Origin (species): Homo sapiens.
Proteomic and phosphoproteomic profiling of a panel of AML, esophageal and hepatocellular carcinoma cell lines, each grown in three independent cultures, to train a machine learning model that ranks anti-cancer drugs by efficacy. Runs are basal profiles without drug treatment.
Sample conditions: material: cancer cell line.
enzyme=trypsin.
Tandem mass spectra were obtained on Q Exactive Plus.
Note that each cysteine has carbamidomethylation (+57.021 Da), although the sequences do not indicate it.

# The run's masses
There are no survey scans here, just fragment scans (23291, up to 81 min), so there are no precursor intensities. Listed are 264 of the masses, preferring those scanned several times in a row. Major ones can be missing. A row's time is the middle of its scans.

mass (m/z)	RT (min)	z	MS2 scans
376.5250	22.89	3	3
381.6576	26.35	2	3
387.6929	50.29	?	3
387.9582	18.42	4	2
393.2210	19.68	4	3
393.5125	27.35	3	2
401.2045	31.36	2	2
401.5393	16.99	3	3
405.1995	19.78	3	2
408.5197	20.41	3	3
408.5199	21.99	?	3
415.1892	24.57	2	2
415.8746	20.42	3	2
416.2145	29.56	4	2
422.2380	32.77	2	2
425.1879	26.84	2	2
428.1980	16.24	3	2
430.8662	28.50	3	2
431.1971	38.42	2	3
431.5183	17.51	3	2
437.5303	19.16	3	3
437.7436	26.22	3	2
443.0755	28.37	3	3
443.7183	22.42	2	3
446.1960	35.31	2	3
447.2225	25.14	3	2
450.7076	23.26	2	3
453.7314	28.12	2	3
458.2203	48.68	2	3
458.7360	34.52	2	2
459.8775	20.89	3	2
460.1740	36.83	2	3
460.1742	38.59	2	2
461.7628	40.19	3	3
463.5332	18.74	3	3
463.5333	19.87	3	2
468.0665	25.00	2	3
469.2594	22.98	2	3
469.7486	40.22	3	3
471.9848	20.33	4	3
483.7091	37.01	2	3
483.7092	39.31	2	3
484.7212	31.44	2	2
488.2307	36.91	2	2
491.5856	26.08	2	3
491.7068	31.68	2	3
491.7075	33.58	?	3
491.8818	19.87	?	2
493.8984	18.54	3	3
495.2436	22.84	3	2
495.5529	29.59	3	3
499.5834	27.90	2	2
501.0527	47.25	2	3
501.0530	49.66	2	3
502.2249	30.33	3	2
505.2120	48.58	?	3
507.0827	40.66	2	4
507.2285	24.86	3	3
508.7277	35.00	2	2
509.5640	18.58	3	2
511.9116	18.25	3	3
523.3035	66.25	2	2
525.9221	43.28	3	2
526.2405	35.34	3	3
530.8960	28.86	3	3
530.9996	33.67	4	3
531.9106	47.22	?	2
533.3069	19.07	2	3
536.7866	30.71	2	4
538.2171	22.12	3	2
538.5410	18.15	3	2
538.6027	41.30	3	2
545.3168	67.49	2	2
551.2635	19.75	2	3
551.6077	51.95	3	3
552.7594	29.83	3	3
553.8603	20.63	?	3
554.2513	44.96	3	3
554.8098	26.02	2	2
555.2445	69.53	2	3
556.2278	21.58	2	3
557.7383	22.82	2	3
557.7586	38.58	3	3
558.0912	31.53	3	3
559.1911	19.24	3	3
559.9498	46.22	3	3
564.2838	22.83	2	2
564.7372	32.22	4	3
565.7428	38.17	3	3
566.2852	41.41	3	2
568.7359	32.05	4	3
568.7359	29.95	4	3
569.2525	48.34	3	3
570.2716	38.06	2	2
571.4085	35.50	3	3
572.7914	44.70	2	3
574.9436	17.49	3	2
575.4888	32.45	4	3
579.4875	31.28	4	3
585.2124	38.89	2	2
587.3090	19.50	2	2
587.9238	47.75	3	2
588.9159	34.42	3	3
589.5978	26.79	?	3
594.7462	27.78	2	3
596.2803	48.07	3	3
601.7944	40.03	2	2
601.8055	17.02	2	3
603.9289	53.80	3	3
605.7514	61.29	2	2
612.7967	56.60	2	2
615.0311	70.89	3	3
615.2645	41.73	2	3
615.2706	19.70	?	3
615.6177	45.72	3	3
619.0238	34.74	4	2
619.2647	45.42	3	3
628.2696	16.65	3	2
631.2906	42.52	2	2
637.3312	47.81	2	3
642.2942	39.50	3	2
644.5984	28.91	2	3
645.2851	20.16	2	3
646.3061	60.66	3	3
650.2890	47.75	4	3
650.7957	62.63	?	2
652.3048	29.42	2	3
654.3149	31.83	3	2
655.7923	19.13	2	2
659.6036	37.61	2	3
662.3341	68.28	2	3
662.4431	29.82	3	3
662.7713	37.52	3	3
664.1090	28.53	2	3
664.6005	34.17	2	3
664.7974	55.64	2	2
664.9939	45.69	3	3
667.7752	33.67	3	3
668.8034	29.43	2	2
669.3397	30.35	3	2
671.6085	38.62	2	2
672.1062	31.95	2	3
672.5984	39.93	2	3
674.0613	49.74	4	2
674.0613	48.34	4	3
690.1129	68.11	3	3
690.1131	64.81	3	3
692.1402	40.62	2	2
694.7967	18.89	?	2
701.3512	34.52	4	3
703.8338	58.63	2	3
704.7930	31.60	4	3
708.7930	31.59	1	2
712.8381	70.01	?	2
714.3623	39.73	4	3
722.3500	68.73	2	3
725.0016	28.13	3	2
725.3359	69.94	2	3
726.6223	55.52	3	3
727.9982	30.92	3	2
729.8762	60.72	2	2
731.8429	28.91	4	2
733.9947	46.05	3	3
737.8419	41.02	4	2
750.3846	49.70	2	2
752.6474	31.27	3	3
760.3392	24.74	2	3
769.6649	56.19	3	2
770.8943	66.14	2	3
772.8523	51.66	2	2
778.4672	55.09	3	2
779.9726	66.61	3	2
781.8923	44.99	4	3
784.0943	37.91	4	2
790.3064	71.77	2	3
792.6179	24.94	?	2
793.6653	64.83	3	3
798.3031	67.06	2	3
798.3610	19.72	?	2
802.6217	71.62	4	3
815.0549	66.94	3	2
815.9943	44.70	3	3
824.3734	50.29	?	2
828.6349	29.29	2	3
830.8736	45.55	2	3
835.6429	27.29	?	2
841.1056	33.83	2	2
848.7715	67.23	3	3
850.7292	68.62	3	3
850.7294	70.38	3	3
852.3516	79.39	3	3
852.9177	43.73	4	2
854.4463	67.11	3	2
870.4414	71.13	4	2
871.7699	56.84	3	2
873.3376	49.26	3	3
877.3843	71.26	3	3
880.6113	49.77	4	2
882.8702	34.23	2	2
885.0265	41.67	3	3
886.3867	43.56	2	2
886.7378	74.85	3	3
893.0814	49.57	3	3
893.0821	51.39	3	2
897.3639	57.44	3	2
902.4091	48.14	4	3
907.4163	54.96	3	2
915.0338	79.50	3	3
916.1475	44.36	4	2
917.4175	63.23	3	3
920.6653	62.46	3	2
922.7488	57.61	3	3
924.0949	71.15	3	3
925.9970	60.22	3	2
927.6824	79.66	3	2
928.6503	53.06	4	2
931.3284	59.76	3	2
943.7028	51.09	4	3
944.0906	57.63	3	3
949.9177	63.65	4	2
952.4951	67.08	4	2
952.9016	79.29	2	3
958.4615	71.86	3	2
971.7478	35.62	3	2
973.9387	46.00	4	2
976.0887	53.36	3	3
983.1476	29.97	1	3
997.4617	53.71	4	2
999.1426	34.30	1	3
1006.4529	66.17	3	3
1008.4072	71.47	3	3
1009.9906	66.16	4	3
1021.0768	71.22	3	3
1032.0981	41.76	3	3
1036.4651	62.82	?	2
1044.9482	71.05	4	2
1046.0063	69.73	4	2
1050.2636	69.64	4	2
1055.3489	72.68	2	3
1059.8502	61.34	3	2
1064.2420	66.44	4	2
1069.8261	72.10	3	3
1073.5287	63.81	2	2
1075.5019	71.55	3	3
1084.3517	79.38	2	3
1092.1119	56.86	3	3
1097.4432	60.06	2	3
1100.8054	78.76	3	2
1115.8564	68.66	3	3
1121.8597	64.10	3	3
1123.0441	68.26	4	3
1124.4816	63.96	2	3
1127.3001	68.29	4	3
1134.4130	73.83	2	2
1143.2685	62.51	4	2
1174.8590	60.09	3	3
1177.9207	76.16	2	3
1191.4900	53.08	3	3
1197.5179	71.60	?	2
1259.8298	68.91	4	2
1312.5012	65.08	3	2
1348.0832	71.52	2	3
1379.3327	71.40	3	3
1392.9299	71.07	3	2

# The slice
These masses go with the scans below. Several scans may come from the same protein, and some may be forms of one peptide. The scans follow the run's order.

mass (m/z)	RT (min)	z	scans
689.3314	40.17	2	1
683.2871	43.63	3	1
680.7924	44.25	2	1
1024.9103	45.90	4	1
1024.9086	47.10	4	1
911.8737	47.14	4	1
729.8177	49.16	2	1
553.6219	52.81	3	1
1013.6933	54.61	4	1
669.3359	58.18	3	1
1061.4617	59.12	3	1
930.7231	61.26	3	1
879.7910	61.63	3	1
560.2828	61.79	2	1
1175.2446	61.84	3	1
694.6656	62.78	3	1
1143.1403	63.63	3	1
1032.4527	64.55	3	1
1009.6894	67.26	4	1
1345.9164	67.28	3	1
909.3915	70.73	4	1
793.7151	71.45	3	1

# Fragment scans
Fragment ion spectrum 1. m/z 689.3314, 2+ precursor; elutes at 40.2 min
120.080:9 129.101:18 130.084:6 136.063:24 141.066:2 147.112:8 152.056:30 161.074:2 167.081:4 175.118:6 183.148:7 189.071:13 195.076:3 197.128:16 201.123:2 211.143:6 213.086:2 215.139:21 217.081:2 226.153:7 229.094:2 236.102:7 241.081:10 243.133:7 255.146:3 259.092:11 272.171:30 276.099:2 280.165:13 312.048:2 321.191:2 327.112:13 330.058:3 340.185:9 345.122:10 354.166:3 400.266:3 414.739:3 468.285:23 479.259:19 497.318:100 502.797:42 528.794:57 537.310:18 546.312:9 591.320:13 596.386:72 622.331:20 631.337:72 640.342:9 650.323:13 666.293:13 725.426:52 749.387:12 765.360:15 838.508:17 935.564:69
Peptide: MGSS[Phospho]PLEVPKPR
How sure: 99%
Peaks accounted for:
  161.074 a2
  175.118 y1
  183.148 int PL-28
  189.071 b2
  197.128 int VP
  211.143 int PL
  215.139 int LE-28
  226.153 int PK
  243.133 int LE
  255.146 y2-17
  272.171 y2
  276.099 b3
  340.185 int PLE
  345.122 b4-98
  400.266 y3
  468.285 y8(2+)
  497.318 y4
  502.797 y9-98(2+)
  546.312 y10-98(2+)
  596.386 y5
  640.342 precursor-98(2+)
  725.426 y6
  838.508 y7
  935.564 y8

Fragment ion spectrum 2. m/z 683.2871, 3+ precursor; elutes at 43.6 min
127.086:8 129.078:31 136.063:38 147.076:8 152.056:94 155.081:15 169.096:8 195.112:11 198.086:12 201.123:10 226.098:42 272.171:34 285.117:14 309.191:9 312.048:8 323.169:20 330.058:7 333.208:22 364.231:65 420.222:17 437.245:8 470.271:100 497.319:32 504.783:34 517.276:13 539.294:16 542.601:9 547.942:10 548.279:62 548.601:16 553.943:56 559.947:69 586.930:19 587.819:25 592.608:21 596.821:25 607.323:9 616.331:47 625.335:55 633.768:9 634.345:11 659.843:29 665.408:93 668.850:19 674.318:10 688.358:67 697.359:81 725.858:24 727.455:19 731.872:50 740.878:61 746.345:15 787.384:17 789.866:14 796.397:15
Peptide: S[Phospho]SSQSGSGPSS[Phospho]PDSVLRPR
How sure: 45%
Not ruled out: SS[Phospho]SQSGSGPSS[Phospho]PDSVLRPR, probability 30%; SSS[Phospho]QSGSGPSS[Phospho]PDSVLRPR, probability 20%
Peaks accounted for, taking the likeliest candidate:
  272.171 y2
  364.231 y6(2+)
  470.271 y8(2+)
  504.783 y9-98(2+)
  596.821 y11-98(2+)
  625.335 y12-98(2+)
  668.850 y13-98(2+)
  674.318 y12(2+)
  697.359 y14-98(2+)
  727.455 y6
  740.878 y15-98(2+)
  746.345 y14(2+)
  789.866 y15(2+)

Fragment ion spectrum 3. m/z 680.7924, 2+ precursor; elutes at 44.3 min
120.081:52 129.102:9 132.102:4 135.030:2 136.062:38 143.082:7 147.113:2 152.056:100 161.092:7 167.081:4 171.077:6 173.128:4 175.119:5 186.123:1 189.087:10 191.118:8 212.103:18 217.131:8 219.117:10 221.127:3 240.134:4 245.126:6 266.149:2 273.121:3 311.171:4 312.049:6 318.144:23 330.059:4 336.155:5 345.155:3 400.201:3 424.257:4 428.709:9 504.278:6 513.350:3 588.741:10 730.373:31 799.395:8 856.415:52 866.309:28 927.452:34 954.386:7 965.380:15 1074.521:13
Peptide: STFAGS[Phospho]PERESI
How sure: 99%
Peaks accounted for:
  120.081 imm. F
  132.102 y1
  161.092 a2
  171.077 b2-18
  189.087 b2
  318.144 b3-18
  336.155 b3
  400.201 y7-98(2+)
  428.709 y8-98(2+)
  504.278 y4
  730.373 y6
  799.395 y7-98
  856.415 y8-98
  927.452 y9-98
  954.386 y8
  1074.521 y10-98

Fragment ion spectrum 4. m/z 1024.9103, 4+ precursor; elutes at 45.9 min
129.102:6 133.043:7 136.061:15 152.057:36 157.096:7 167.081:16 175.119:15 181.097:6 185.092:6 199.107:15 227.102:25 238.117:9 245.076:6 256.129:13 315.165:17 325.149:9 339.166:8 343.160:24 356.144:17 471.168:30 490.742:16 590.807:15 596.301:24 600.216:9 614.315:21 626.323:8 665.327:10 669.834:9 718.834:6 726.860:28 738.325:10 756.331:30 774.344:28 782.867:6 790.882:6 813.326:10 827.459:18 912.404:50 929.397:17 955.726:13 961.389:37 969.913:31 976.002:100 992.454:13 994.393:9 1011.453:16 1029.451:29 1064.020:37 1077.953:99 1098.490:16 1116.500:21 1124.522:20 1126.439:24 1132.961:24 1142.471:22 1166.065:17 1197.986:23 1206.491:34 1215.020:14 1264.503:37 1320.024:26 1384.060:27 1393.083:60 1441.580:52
Peptide: TGPTSGLCPSASPEEDEESEDY[Phospho]QNSASIHQWRES[Phospho]R
How sure: 80%
Not ruled out: TGPTSGLCPSASPEEDEESEDY[Phospho]QNSAS[Phospho]IHQWRESR, probability 15%
Peaks accounted for, taking the likeliest candidate:
  133.043 imm. C(cam)
  157.096 int PS-28
  167.081 int PS-18
  175.119 y1
  181.097 int PT-18
  185.092 int PS
  199.107 int PT
  227.102 int PE
  238.117 b3-18
  245.076 int ED
  256.129 b3
  339.166 b4-18
  343.160 int GPTS
  356.144 int PEE
  471.168 y3
  490.742 y7-98(2+)
  590.807 y9-98(2+)
  596.301 b7-18
  600.216 int PEEDE
  614.315 b7
  626.323 y10-98(2+)
  669.834 y11-98(2+)
  718.834 y11(2+)
  726.860 y12-98(2+)
  756.331 b8-18
  774.344 b8
  790.882 y13-98(2+)
  813.326 y5
  912.404 y14-98(2+)
  961.389 y14(2+)
  969.913 y15-98(2+)
  994.393 y23(3+)
  1011.453 b11-18
  1029.451 b11
  1077.953 y17-98(2+)
  1098.490 b12-18
  1116.500 b12
  1142.471 y18-98(2+)
  1264.503 y20-98(2+)

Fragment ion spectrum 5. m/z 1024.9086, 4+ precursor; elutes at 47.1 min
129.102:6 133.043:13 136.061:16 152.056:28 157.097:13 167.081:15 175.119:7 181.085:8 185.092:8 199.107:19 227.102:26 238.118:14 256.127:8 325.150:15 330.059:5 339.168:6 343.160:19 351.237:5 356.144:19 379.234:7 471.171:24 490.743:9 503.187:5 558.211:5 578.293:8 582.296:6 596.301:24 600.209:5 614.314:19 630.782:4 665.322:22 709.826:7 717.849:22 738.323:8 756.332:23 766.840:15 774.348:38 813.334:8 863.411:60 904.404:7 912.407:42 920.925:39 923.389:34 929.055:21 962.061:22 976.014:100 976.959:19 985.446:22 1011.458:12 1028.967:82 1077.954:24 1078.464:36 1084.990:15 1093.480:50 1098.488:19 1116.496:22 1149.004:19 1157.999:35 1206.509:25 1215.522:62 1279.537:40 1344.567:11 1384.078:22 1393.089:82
Peptide: TGPTSGLCPSASPEEDEESEDYQNSAS[Phospho]IHQWRES[Phospho]R
How sure: 65%
Not ruled out: TGPTSGLCPSASPEEDEESEDYQNS[Phospho]ASIHQWRES[Phospho]R, probability 20%
Peaks accounted for, taking the likeliest candidate:
  133.043 imm. C(cam)
  175.119 y1
  238.118 b3-18
  256.127 b3
  339.168 b4-18
  343.160 int GPTS
  356.144 int PEE
  471.171 int PEED
  490.743 y7-98(2+)
  596.301 b7-18
  614.314 b7
  630.782 y9-98(2+)
  709.826 y11-98(2+)
  756.332 b8-18
  766.840 y12-98(2+)
  774.348 b8
  813.334 y5
  912.407 y14-98(2+)
  923.389 y6-18
  1011.458 b11-18
  1077.954 y17-98(2+)
  1078.464 y7
  1098.488 b12-18
  1116.496 b12

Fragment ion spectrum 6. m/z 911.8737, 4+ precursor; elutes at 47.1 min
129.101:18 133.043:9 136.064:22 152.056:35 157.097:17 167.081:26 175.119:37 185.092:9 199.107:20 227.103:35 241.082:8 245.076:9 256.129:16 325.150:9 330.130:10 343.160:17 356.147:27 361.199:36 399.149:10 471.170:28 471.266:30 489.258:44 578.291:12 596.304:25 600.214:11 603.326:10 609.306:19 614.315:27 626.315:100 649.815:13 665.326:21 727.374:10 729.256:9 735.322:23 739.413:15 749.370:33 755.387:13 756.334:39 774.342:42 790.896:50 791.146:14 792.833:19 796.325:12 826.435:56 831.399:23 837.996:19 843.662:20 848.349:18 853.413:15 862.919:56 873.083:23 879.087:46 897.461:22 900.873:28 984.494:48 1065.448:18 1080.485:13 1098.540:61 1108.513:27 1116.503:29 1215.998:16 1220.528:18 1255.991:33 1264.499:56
Peptide: TGPTSGLCPSASPEEDEESEDY[Phospho]QNSASIHQWR
How sure: 85%
Not ruled out: TGPTSGLCPSASPEEDEES[Phospho]EDYQNSASIHQWR, probability 10%
Peaks accounted for, taking the likeliest candidate:
  133.043 imm. C(cam)
  157.097 int PS-28
  167.081 int PS-18
  175.119 y1
  185.092 int PS
  199.107 int PT
  227.103 int PE
  245.076 int ED
  256.129 b3
  343.160 int GPTS
  356.147 int PEE
  361.199 y2
  471.170 int PEED
  489.258 y3
  596.304 b7-18
  600.214 int PEEDE
  614.315 b7
  626.315 y4
  729.256 int PEEDEE
  735.322 y11(2+)
  739.413 y5
  756.334 b8-18
  774.342 b8
  792.833 y12(2+)
  826.435 y6
  843.662 y20(3+)
  848.349 y13-18(2+)
  897.461 y7
  900.873 y14(2+)
  984.494 y8
  1098.540 y9
  1116.503 b12
  1255.991 y20-18(2+)

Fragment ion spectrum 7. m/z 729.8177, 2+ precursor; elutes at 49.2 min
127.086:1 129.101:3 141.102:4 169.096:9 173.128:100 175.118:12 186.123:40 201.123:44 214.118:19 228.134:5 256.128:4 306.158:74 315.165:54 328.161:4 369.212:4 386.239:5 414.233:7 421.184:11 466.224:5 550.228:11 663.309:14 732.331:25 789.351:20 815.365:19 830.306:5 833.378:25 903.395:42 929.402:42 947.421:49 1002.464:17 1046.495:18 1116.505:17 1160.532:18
Peptide: SINVNTS[Phospho]LEDMR
How sure: 98%
Peaks accounted for:
  173.128 a2
  175.118 y1
  186.123 int NV-28
  201.123 b2
  214.118 int NV
  228.134 int IN
  306.158 y2
  315.165 b3
  328.161 int NVN
  386.239 a4
  414.233 b4
  421.184 y3
  550.228 y4
  663.309 y5
  732.331 y6-98
  830.306 y6
  833.378 y7-98
  947.421 y8-98
  1046.495 y9-98
  1160.532 y10-98

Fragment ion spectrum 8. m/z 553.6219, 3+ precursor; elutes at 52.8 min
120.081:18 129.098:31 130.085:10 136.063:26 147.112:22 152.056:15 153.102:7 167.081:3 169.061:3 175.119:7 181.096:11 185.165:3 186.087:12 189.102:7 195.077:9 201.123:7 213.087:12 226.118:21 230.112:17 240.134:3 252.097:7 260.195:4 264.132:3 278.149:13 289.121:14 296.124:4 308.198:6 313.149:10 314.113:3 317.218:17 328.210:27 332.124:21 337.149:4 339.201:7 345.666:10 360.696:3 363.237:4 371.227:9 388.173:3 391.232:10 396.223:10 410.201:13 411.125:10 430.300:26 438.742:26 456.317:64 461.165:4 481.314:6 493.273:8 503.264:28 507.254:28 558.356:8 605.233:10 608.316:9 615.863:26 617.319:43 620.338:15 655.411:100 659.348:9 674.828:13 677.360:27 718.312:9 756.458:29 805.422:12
Peptide: TQT[Phospho]PPLGQTPQLGLK
How sure: 99%
Peaks accounted for:
  130.085 y1-17
  147.112 y1
  186.087 int GQ
  213.087 b2-17
  226.118 int PQ
  230.112 b2
  260.195 y2
  308.198 int PPL
  313.149 b3-98
  317.218 y3
  328.210 y6(2+)
  339.201 int PQL
  396.223 int PLGQ
  410.201 b4-98
  411.125 b3
  430.300 y4
  493.273 int PPLGQ
  507.254 b5-98
  558.356 y5
  605.233 b5
  615.863 y12-18(2+)
  620.338 b6-98
  655.411 y6
  677.360 b7-98
  718.312 b6
  756.458 y7
  805.422 b8-98

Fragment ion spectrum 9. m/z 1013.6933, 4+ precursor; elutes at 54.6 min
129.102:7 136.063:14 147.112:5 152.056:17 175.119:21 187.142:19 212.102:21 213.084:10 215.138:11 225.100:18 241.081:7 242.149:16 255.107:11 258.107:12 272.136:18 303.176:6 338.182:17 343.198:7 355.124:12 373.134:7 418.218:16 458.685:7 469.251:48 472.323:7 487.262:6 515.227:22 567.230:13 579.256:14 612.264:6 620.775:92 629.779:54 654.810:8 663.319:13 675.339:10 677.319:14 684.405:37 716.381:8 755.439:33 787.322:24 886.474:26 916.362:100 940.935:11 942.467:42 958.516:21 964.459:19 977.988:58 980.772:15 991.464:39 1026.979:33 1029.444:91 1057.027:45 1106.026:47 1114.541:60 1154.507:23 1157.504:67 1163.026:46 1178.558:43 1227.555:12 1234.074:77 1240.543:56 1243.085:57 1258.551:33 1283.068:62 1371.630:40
Peptide: DRPSESDELQTIQEDSAATS[Phospho]ESLDVMASQKRPS[Phospho]QR
How sure: 30%
Not ruled out: DRPSESDELQTIQEDSAATSES[Phospho]LDVMASQKRPS[Phospho]QR, probability 30%; DRPSESDELQTIQEDSAATSESLDVMAS[Phospho]QKRPS[Phospho]QR, probability 15%; DRPSESDELQTIQEDSAATS[Phospho]ES[Phospho]LDVMASQKRPSQR, probability 5%
Peaks accounted for, taking the likeliest candidate:
  175.119 y1
  187.142 int TI-28
  215.138 int TI
  242.149 int LQ
  255.107 b2-17
  258.107 int QE
  272.136 b2
  303.176 y2
  343.198 int LQT
  355.124 int QED-18
  373.134 int QED
  458.685 b8(2+)
  469.251 y4-98
  515.227 b9(2+)
  567.230 y4
  579.256 b10(2+)
  620.775 b11-18(2+)
  629.779 b11(2+)
  677.319 b12-18(2+)
  787.322 b7
  916.362 b8
  940.935 y16-98(2+)
  991.464 y17-98(2+)
  1026.979 y18-98(2+)
  1029.444 b9
  1157.504 b10
  1240.543 b11-18
  1258.551 b11
  1371.630 b12

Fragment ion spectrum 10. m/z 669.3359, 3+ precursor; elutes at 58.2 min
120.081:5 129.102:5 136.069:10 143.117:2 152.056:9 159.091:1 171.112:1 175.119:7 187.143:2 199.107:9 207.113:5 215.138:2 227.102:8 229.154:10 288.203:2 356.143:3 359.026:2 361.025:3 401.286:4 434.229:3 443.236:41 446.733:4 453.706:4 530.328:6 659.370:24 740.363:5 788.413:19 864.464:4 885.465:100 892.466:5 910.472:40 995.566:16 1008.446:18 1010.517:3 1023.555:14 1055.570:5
Peptide: ASS[Phospho]RLENLGIPEEELLR
How sure: 55%
Not ruled out: AS[Phospho]SRLENLGIPEEELLR, probability 45%
Peaks accounted for, taking the likeliest candidate:
  143.117 int LG-28
  171.112 int LG
  175.119 y1
  199.107 int PE-28
  227.102 int PE
  288.203 y2
  356.143 int PEE
  401.286 y3
  434.229 y7-18(2+)
  443.236 y7(2+)
  530.328 y4
  659.370 y5
  740.363 b7-98
  788.413 y6
  885.465 y7
  910.472 b9-98
  1008.446 b9
  1023.555 b10-98
  1055.570 y9

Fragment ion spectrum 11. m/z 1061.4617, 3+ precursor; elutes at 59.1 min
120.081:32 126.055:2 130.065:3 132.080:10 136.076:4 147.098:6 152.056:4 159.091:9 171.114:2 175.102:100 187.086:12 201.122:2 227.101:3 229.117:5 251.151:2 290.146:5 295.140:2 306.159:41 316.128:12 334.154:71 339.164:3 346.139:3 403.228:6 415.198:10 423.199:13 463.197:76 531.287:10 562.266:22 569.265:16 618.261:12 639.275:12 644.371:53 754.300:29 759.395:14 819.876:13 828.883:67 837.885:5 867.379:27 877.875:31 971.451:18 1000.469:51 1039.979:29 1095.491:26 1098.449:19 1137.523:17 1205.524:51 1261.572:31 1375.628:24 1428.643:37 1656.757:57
Peptide: FWEVISDEHGIDPTGTYHGDS[Phospho]DLQLDR
How sure: 99%
Peaks accounted for:
  120.081 imm. F
  136.076 imm. Y
  159.091 imm. W
  171.114 int GI
  201.122 int IS
  229.117 int EV
  290.146 y2
  306.159 a2
  316.128 int WE
  334.154 b2
  403.228 y3
  415.198 int WEV
  423.199 int HGID
  463.197 b3
  531.287 y4
  562.266 b4
  569.265 y10-98(2+)
  618.261 y10(2+)
  644.371 y5
  759.395 y6
  828.883 y15-98(2+)
  877.875 y15(2+)
  971.451 y18-98(2+)
  1000.469 y9-98
  1039.979 y19-98(2+)
  1098.449 y9
  1137.523 y10-98
  1205.524 y22-98(2+)
  1428.643 b12
  1656.757 y15-98

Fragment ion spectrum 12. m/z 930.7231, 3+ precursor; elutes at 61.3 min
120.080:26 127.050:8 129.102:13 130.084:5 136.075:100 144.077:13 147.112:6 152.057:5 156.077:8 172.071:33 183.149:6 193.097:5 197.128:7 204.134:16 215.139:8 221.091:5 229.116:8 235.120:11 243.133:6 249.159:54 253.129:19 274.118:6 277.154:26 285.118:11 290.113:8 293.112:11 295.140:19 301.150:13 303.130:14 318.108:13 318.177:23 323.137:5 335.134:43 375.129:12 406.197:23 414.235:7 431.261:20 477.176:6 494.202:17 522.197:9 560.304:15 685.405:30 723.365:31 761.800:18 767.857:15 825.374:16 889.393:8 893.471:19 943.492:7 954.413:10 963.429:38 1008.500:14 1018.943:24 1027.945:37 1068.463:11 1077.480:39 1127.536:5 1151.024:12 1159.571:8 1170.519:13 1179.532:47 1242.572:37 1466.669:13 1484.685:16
Peptide: NGYGFVEFEDS[Phospho]RDADDAVYELNGK
How sure: 99%
Peaks accounted for:
  120.080 imm. F
  129.102 y1-18
  130.084 y1-17
  136.075 imm. Y
  144.077 a2
  147.112 y1
  172.071 b2
  193.097 int GY-28
  204.134 y2
  215.139 int EL-28
  221.091 int GY
  229.116 int VE
  243.133 int EL
  293.112 int YE
  301.150 y3-17
  318.108 b3-17
  318.177 y3
  335.134 b3
  375.129 b4-17
  406.197 int YEL
  414.235 y4-17
  431.261 y4
  522.197 b5-17
  560.304 y5
  723.365 y6
  767.857 y14-98(2+)
  825.374 y15-98(2+)
  893.471 y8
  963.429 y17-98(2+)
  1008.500 y9
  1027.945 y18-98(2+)
  1077.480 y19-98(2+)
  1151.024 y20-98(2+)
  1179.532 y21-98(2+)

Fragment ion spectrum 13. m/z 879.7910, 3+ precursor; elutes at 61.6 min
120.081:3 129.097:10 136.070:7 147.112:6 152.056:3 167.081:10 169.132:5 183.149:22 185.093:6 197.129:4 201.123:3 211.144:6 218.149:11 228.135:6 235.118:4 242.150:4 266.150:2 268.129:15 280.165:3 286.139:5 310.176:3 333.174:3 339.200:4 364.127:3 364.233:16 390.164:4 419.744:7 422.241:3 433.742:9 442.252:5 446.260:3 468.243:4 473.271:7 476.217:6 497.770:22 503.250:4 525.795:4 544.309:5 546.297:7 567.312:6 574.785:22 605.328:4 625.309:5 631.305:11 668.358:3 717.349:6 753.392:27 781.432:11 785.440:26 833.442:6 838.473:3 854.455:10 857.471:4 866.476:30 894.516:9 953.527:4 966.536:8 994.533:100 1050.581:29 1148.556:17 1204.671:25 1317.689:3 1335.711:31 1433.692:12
Peptide: ILHPEYLQPLPSTPVS[Phospho]PIELDAK
How sure: 99%
Peaks accounted for:
  147.112 y1
  167.081 int PS-18
  169.132 int PV-28
  183.149 int PL-28
  185.093 int PS
  197.129 int PV
  201.123 y2-17
  211.144 int PL
  218.149 y2
  235.118 int HP
  242.150 int LQ
  268.129 int PST-18
  286.139 int PST
  333.174 y3
  339.200 int LQP
  364.127 int PVS[Phospho]
  364.233 b3
  390.164 int PEY
  433.742 b7(2+)
  446.260 y4
  497.770 b8(2+)
  503.250 int PEYL
  525.795 y10-98(2+)
  546.297 b9(2+)
  574.785 y10(2+)
  625.309 y11(2+)
  631.305 int PEYLQ
  668.358 y13-98(2+)
  717.349 y13(2+)
  753.392 b6
  785.440 y7
  854.455 y8-98
  866.476 b7
  953.527 y9-98
  966.536 a8
  994.533 b8
  1050.581 y10-98
  1148.556 y10
  1204.671 b10
  1335.711 y13-98
  1433.692 y13

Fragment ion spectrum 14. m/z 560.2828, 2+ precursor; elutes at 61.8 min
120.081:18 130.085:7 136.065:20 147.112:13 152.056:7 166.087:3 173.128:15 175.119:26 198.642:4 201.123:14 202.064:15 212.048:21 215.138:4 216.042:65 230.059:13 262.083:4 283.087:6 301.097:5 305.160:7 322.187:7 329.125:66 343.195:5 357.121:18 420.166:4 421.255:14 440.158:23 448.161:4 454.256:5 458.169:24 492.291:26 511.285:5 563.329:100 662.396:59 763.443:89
Peptide: Y[Phospho]LTVAAVFR
How sure: 99%
Peaks accounted for:
  120.081 imm. F
  173.128 int TV-28
  175.119 y1
  201.123 int TV
  215.138 int LT
  216.042 a1
  305.160 y2-17
  322.187 y2
  329.125 a2
  343.195 int TVAA
  357.121 b2
  421.255 y3
  440.158 b3-18
  458.169 b3
  492.291 y4
  563.329 y5
  662.396 y6
  763.443 y7

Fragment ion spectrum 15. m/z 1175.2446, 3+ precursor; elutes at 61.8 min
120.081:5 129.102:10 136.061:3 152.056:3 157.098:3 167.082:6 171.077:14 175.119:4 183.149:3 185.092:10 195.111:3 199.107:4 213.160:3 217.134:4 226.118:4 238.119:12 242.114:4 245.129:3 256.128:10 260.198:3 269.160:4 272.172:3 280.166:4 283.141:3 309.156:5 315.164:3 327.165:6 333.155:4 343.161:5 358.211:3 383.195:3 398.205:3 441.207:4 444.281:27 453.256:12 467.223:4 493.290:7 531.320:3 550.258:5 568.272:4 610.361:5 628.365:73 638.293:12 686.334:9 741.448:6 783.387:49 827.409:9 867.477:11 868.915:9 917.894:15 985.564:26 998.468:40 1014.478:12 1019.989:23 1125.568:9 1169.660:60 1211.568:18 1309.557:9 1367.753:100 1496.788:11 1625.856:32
Peptide: ES[Phospho]SVDRPTFLDKDGGLVEEPTPSPFLPSPSLK with an M+2 precursor
How sure: 45%
Not ruled out: ESS[Phospho]VDRPTFLDKDGGLVEEPTPSPFLPSPSLK with an M+2 precursor, probability 35%; ESSVDRPT[Phospho]FLDKDGGLVEEPTPSPFLPSPSLK with an M+2 precursor, probability 10%
Peaks accounted for, taking the likeliest candidate:
  120.081 imm. F
  129.102 y1-18
  157.098 int PS-28
  167.082 int PS-18
  185.092 int PS
  199.107 int PT
  213.160 int LV
  217.134 int PF-28
  245.129 int PF
  260.198 y2
  343.161 int DGGL
  358.211 int PFL
  444.281 y4
  493.290 y9(2+)
  531.320 y5
  610.361 y6-18
  628.365 y6
  741.448 y7
  985.564 y9
  1169.660 y11
  1309.557 b11-18
  1367.753 y13
  1496.788 y14
  1625.856 y15

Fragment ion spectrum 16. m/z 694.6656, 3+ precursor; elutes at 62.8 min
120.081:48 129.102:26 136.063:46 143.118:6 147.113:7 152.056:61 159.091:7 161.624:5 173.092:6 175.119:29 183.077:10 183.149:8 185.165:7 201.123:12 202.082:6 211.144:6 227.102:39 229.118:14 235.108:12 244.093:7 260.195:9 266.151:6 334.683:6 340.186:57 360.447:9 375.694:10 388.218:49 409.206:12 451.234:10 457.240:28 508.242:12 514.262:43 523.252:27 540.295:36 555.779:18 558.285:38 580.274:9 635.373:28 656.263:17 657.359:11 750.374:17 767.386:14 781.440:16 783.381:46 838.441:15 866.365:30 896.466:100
Peptide: IPEISIQDMTAQVTS[Phospho]PSGK
How sure: 95%
Peaks accounted for:
  129.102 y1-18
  147.113 y1
  173.092 int TA
  183.149 a2
  201.123 int IS
  211.144 b2
  227.102 int PE
  244.093 int QD
  340.186 b3
  388.218 y4
  457.240 y5-98
  540.295 b5
  558.285 y6-98
  635.373 b6-18
  656.263 y6
  657.359 y7-98
  781.440 b7
  866.365 y8-17
  896.466 b8

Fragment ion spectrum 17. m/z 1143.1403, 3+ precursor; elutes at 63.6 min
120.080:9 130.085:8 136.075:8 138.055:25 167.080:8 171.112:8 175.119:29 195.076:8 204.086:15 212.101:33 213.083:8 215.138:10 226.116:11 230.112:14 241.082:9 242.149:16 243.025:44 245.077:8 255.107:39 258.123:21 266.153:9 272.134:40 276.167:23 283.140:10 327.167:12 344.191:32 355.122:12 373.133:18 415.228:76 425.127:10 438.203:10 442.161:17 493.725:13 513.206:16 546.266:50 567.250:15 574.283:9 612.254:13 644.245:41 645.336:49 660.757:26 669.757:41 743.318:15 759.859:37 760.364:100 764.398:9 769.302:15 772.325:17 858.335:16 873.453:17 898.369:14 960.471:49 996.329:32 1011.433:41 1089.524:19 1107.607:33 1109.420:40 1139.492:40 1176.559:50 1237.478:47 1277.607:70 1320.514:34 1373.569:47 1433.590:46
Peptide: DRPS[Phospho]ESDELQTIQEDSAATSESLDVMAS[Phospho]QK
How sure: 70%
Not ruled out: DRPSES[Phospho]DELQTIQEDSAATSESLDVMAS[Phospho]QK, probability 25%
Peaks accounted for, taking the likeliest candidate:
  130.085 y1-17
  212.101 int QT-18
  215.138 int TI
  230.112 int QT
  242.149 int LQ
  245.077 int DE
  255.107 b2-17
  272.134 b2
  344.191 y3-98
  355.122 int QED-18
  373.133 int QED
  415.228 y4-98
  438.203 b4-98
  442.161 y3
  513.206 y4
  546.266 y5-98
  567.250 b5-98
  644.245 y5
  645.336 y6-98
  660.757 b11-18(2+)
  669.757 b11(2+)
  743.318 y6
  760.364 y7-98
  769.302 b7-98
  858.335 y7
  873.453 y8-98
  898.369 b8-98
  960.471 y9-98
  996.329 b8
  1011.433 b9-98
  1089.524 y10-98
  1109.420 b9
  1139.492 b10-98
  1176.559 y11-98
  1237.478 b10
  1277.607 y12-98
  1320.514 b11-18
  1373.569 y25-17(2+)
  1433.590 b12-18

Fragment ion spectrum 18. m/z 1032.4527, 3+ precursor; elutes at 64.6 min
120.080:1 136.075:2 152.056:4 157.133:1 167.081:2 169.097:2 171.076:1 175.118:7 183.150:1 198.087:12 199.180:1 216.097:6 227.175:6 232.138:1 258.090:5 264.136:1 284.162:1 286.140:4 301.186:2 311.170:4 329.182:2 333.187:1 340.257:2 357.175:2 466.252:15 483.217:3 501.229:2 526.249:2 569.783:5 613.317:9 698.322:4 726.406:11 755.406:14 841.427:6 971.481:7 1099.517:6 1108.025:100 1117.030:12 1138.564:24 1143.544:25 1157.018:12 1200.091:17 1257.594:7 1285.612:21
Peptide: GSALGDLAPS[Phospho]RPPSFS[Phospho]PCPAEDLFPGHR
How sure: 45%
Not ruled out: GSALGDLAPSRPPS[Phospho]FS[Phospho]PCPAEDLFPGHR, probability 35%; GSALGDLAPS[Phospho]RPPS[Phospho]FSPCPAEDLFPGHR, probability 10%
Peaks accounted for, taking the likeliest candidate:
  120.080 imm. F
  175.118 y1
  198.087 b3-18
  216.097 b3
  286.140 int LGD
  301.186 a4
  311.170 b4-18
  329.182 b4
  357.175 int ALGD
  466.252 y4
  483.217 b6-18
  501.229 b6
  526.249 int PAEDL
  569.783 y10(2+)
  613.317 y5
  698.322 y12(2+)
  726.406 y6
  841.427 y7
  1138.564 y10
  1157.018 y20-98(2+)

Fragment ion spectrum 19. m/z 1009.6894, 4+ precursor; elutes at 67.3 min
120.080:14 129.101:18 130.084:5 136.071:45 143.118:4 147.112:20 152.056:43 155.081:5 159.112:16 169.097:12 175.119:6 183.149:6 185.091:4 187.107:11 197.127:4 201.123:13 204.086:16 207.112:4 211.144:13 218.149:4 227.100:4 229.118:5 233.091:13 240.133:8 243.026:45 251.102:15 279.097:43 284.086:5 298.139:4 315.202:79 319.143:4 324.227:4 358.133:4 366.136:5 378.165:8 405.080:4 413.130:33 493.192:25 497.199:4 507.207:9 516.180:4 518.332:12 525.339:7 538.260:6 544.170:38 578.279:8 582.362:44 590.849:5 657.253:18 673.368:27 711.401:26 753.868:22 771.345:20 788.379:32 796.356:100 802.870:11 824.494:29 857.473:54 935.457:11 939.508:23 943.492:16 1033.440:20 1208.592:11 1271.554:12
Peptide: YDVDLSLTTQDTEHDMVISTS[Phospho]PSGGS[Phospho]EADIEGPLPAK
How sure: 20%
Not ruled out: YDVDLS[Phospho]LTTQDTEHDMVISTSPSGGS[Phospho]EADIEGPLPAK, probability 15%; YDVDLSLTTQDTEHDMVISTS[Phospho]PS[Phospho]GGSEADIEGPLPAK, probability 10%; YDVDLS[Phospho]LTTQDTEHDMVISTSPS[Phospho]GGSEADIEGPLPAK, probability 5%
Peaks accounted for, taking the likeliest candidate:
  129.101 y1-18
  130.084 y1-17
  147.112 y1
  201.123 y2-17
  218.149 y2
  251.102 a2
  279.097 b2
  315.202 y3
  378.165 b3
  493.192 b4
  525.339 y5
  582.362 y6
  711.401 y7
  753.868 y16-98(2+)
  788.379 b7-18
  802.870 y16(2+)
  824.494 y8
  939.508 y9

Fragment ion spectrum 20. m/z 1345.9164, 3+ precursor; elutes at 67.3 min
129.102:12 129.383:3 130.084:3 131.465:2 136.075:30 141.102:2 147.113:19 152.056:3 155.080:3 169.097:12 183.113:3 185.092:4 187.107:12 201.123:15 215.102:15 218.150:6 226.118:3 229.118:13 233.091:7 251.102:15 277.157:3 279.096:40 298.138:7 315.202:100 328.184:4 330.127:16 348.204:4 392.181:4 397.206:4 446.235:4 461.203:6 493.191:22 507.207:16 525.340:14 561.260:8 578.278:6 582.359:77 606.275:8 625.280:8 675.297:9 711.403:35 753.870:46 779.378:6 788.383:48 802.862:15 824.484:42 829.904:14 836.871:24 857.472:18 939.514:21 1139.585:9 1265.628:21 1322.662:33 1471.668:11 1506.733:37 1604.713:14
Peptide: YDVDLS[Phospho]LTTQDTEHDMVISTSPSGGS[Phospho]EADIEGPLPAK
How sure: 25%
Not ruled out: YDVDLSLTTQDTEHDMVIS[Phospho]TSPSGGS[Phospho]EADIEGPLPAK, probability 20%; YDVDLSLTT[Phospho]QDTEHDMVISTSPSGGS[Phospho]EADIEGPLPAK, probability 10%; YDVDLSLTTQDT[Phospho]EHDMVISTSPSGGS[Phospho]EADIEGPLPAK, probability 10%
Peaks accounted for, taking the likeliest candidate:
  129.102 y1-18
  130.084 y1-17
  136.075 imm. Y
  141.102 int PA-28
  147.113 y1
  155.080 int GP
  169.097 int PA
  185.092 int SP
  187.107 int DV-28
  201.123 y2-17
  215.102 int DV
  218.150 y2
  229.118 int DL
  251.102 a2
  279.096 b2
  315.202 y3
  328.184 int VDL
  330.127 int DVD
  397.206 int IEGP
  493.191 b4
  525.340 y5
  578.278 a5
  582.359 y6
  606.275 b5
  675.297 b6-98
  711.403 y7
  753.870 y16-98(2+)
  788.383 b7-98
  802.862 y16(2+)
  824.484 y8
  939.514 y9
  1139.585 y11
  1265.628 y13-98
  1322.662 y14-98
  1506.733 y16-98
  1604.713 y16

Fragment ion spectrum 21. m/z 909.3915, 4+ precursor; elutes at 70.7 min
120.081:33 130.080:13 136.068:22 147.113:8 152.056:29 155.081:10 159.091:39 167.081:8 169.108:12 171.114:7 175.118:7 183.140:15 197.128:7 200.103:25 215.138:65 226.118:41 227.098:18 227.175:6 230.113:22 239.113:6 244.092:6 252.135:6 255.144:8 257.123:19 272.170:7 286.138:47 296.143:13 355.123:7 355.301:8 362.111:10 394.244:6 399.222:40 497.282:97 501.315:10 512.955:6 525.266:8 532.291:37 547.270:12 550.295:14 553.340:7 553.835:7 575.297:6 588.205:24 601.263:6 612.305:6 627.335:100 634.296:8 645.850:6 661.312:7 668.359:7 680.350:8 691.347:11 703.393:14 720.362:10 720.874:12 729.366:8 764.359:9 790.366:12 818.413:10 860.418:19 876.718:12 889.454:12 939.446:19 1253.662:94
Peptide: EDQQS[Phospho]FTGS[Phospho]RTYS[Phospho]LVGQAWPGPLADMAPTRK
How sure: 15%
Not ruled out: EDQQS[Phospho]FTGSRTY[Phospho]S[Phospho]LVGQAWPGPLADMAPTRK, probability 10%; EDQQS[Phospho]FT[Phospho]GSRTYS[Phospho]LVGQAWPGPLADMAPTRK, probability 10%; EDQQS[Phospho]FTGSRT[Phospho]YS[Phospho]LVGQAWPGPLADMAPTRK, probability 5%
Peaks accounted for, taking the likeliest candidate:
  120.081 imm. F
  147.113 y1
  159.091 imm. W
  252.135 int PGP
  257.123 int GQA
  355.123 b3-18
  501.315 y4
  550.295 y10(2+)
  627.335 y12(2+)
  703.393 y6
  720.362 y13(2+)
  818.413 y7
  889.454 y8
  1253.662 y12

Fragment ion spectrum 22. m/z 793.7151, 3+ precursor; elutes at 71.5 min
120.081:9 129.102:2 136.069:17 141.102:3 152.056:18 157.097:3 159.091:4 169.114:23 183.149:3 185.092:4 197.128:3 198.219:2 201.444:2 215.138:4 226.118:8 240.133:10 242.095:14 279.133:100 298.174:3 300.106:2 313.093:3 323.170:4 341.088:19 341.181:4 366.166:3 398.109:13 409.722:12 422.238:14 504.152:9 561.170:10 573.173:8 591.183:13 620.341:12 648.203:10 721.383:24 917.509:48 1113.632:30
Peptide: SPLPTPGAPVPVPAATGPYY[Phospho]SPY
How sure: 30%
Not ruled out: SPLPTPGAPVPVPAATGPY[Phospho]YSPY, probability 20%; SPLPTPGAPVPVPAAT[Phospho]GPYYSPY, probability 20%; SPLPTPGAPVPVPAATGPYYS[Phospho]PY, probability 15%
Peaks accounted for, taking the likeliest candidate:
  157.097 a2
  185.092 b2
  197.128 int PV
  226.118 int PGA
  240.133 int PAA
  279.133 y2
  298.174 b3
  323.170 int PGAP
  341.181 int PAAT
  366.166 y3
  422.238 int PGAPV
  504.152 int PYY[Phospho]
  561.170 int GPYY[Phospho]
  591.183 y4-18
  721.383 b8
  917.509 b10
  1113.632 b12

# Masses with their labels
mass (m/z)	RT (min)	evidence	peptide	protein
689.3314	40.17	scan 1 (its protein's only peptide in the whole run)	MGSS[Phospho]PLEVPKPR	MTMR14 (rests on one peptide)
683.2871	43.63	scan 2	S[Phospho]SSQSGSGPSS[Phospho]PDSVLRPR (site uncertain)	LRCH4
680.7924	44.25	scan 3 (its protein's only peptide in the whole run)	STFAGS[Phospho]PERESI	CWF19L2 (rests on one peptide)
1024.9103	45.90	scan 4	TGPTSGLCPSASPEEDEESEDY[Phospho]QNSASIHQWRES[Phospho]R (site uncertain)	LAT2
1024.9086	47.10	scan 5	TGPTSGLCPSASPEEDEESEDYQNSAS[Phospho]IHQWRES[Phospho]R (site uncertain)	LAT2
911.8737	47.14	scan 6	TGPTSGLCPSASPEEDEESEDY[Phospho]QNSASIHQWR (site uncertain)	LAT2
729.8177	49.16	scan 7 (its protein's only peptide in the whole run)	SINVNTS[Phospho]LEDMR	SLC26A6 (rests on one peptide)
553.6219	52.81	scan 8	TQT[Phospho]PPLGQTPQLGLK	EIF4G2
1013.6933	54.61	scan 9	DRPSESDELQTIQEDSAATS[Phospho]ESLDVMASQKRPS[Phospho]QR (only a guess)	MBP, if the peptide is right
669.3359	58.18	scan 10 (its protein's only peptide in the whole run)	ASS[Phospho]RLENLGIPEEELLR (site uncertain)	DR1 (rests on one peptide)
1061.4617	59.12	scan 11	FWEVISDEHGIDPTGTYHGDS[Phospho]DLQLDR	TUBB
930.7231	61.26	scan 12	NGYGFVEFEDS[Phospho]RDADDAVYELNGK	SRSF6
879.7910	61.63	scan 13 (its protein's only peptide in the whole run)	ILHPEYLQPLPSTPVS[Phospho]PIELDAK	ZNF503 (rests on one peptide)
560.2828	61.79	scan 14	Y[Phospho]LTVAAVFR	TUBB (or a close relative)
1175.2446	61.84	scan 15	ES[Phospho]SVDRPTFLDKDGGLVEEPTPSPFLPSPSLK with an M+2 precursor (site uncertain)	TNRC6C
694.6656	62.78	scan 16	IPEISIQDMTAQVTS[Phospho]PSGK	FLNA
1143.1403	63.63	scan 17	DRPS[Phospho]ESDELQTIQEDSAATSESLDVMAS[Phospho]QK (site uncertain)	MBP
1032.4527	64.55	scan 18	GSALGDLAPS[Phospho]RPPSFS[Phospho]PCPAEDLFPGHR (site uncertain)	LRCH4
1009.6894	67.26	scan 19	YDVDLSLTTQDTEHDMVISTS[Phospho]PSGGS[Phospho]EADIEGPLPAK (only a guess)	SON, if the peptide is right
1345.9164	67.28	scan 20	YDVDLS[Phospho]LTTQDTEHDMVISTSPSGGS[Phospho]EADIEGPLPAK (only a guess)	SON, if the peptide is right
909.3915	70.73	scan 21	EDQQS[Phospho]FTGS[Phospho]RTYS[Phospho]LVGQAWPGPLADMAPTRK (only a guess)	LAT2, if the peptide is right
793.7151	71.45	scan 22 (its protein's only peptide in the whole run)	SPLPTPGAPVPVPAATGPYY[Phospho]SPY (site uncertain)	ZNF503 (rests on one peptide)

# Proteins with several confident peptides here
- Scans 2 and 18: 2 peptides of Leucine-rich repeat and calponin homology domain-containing protein 4 (LRCH4, O75427). These scans cover residues 266-293 and 511-529 of its 683 residues.
- Scans 4, 5 and 6: 2 peptides of Linker for activation of T-cells family member 2 (LAT2, Q9GZY6). These scans cover residues 172-206 of its 243 residues. Scan 21 may belong here too.
- Scans 11 and 14: 2 peptides of Tubulin beta chain (TUBB, P07437). These scans cover residues 20-46 and 310-318 of its 444 residues. 1 of the peptides could also come from a close relative.
- Scans 13 and 22: 2 peptides of Zinc finger protein 503 (ZNF503, Q96F45). These scans cover residues 87-109 and 608-630 of its 646 residues.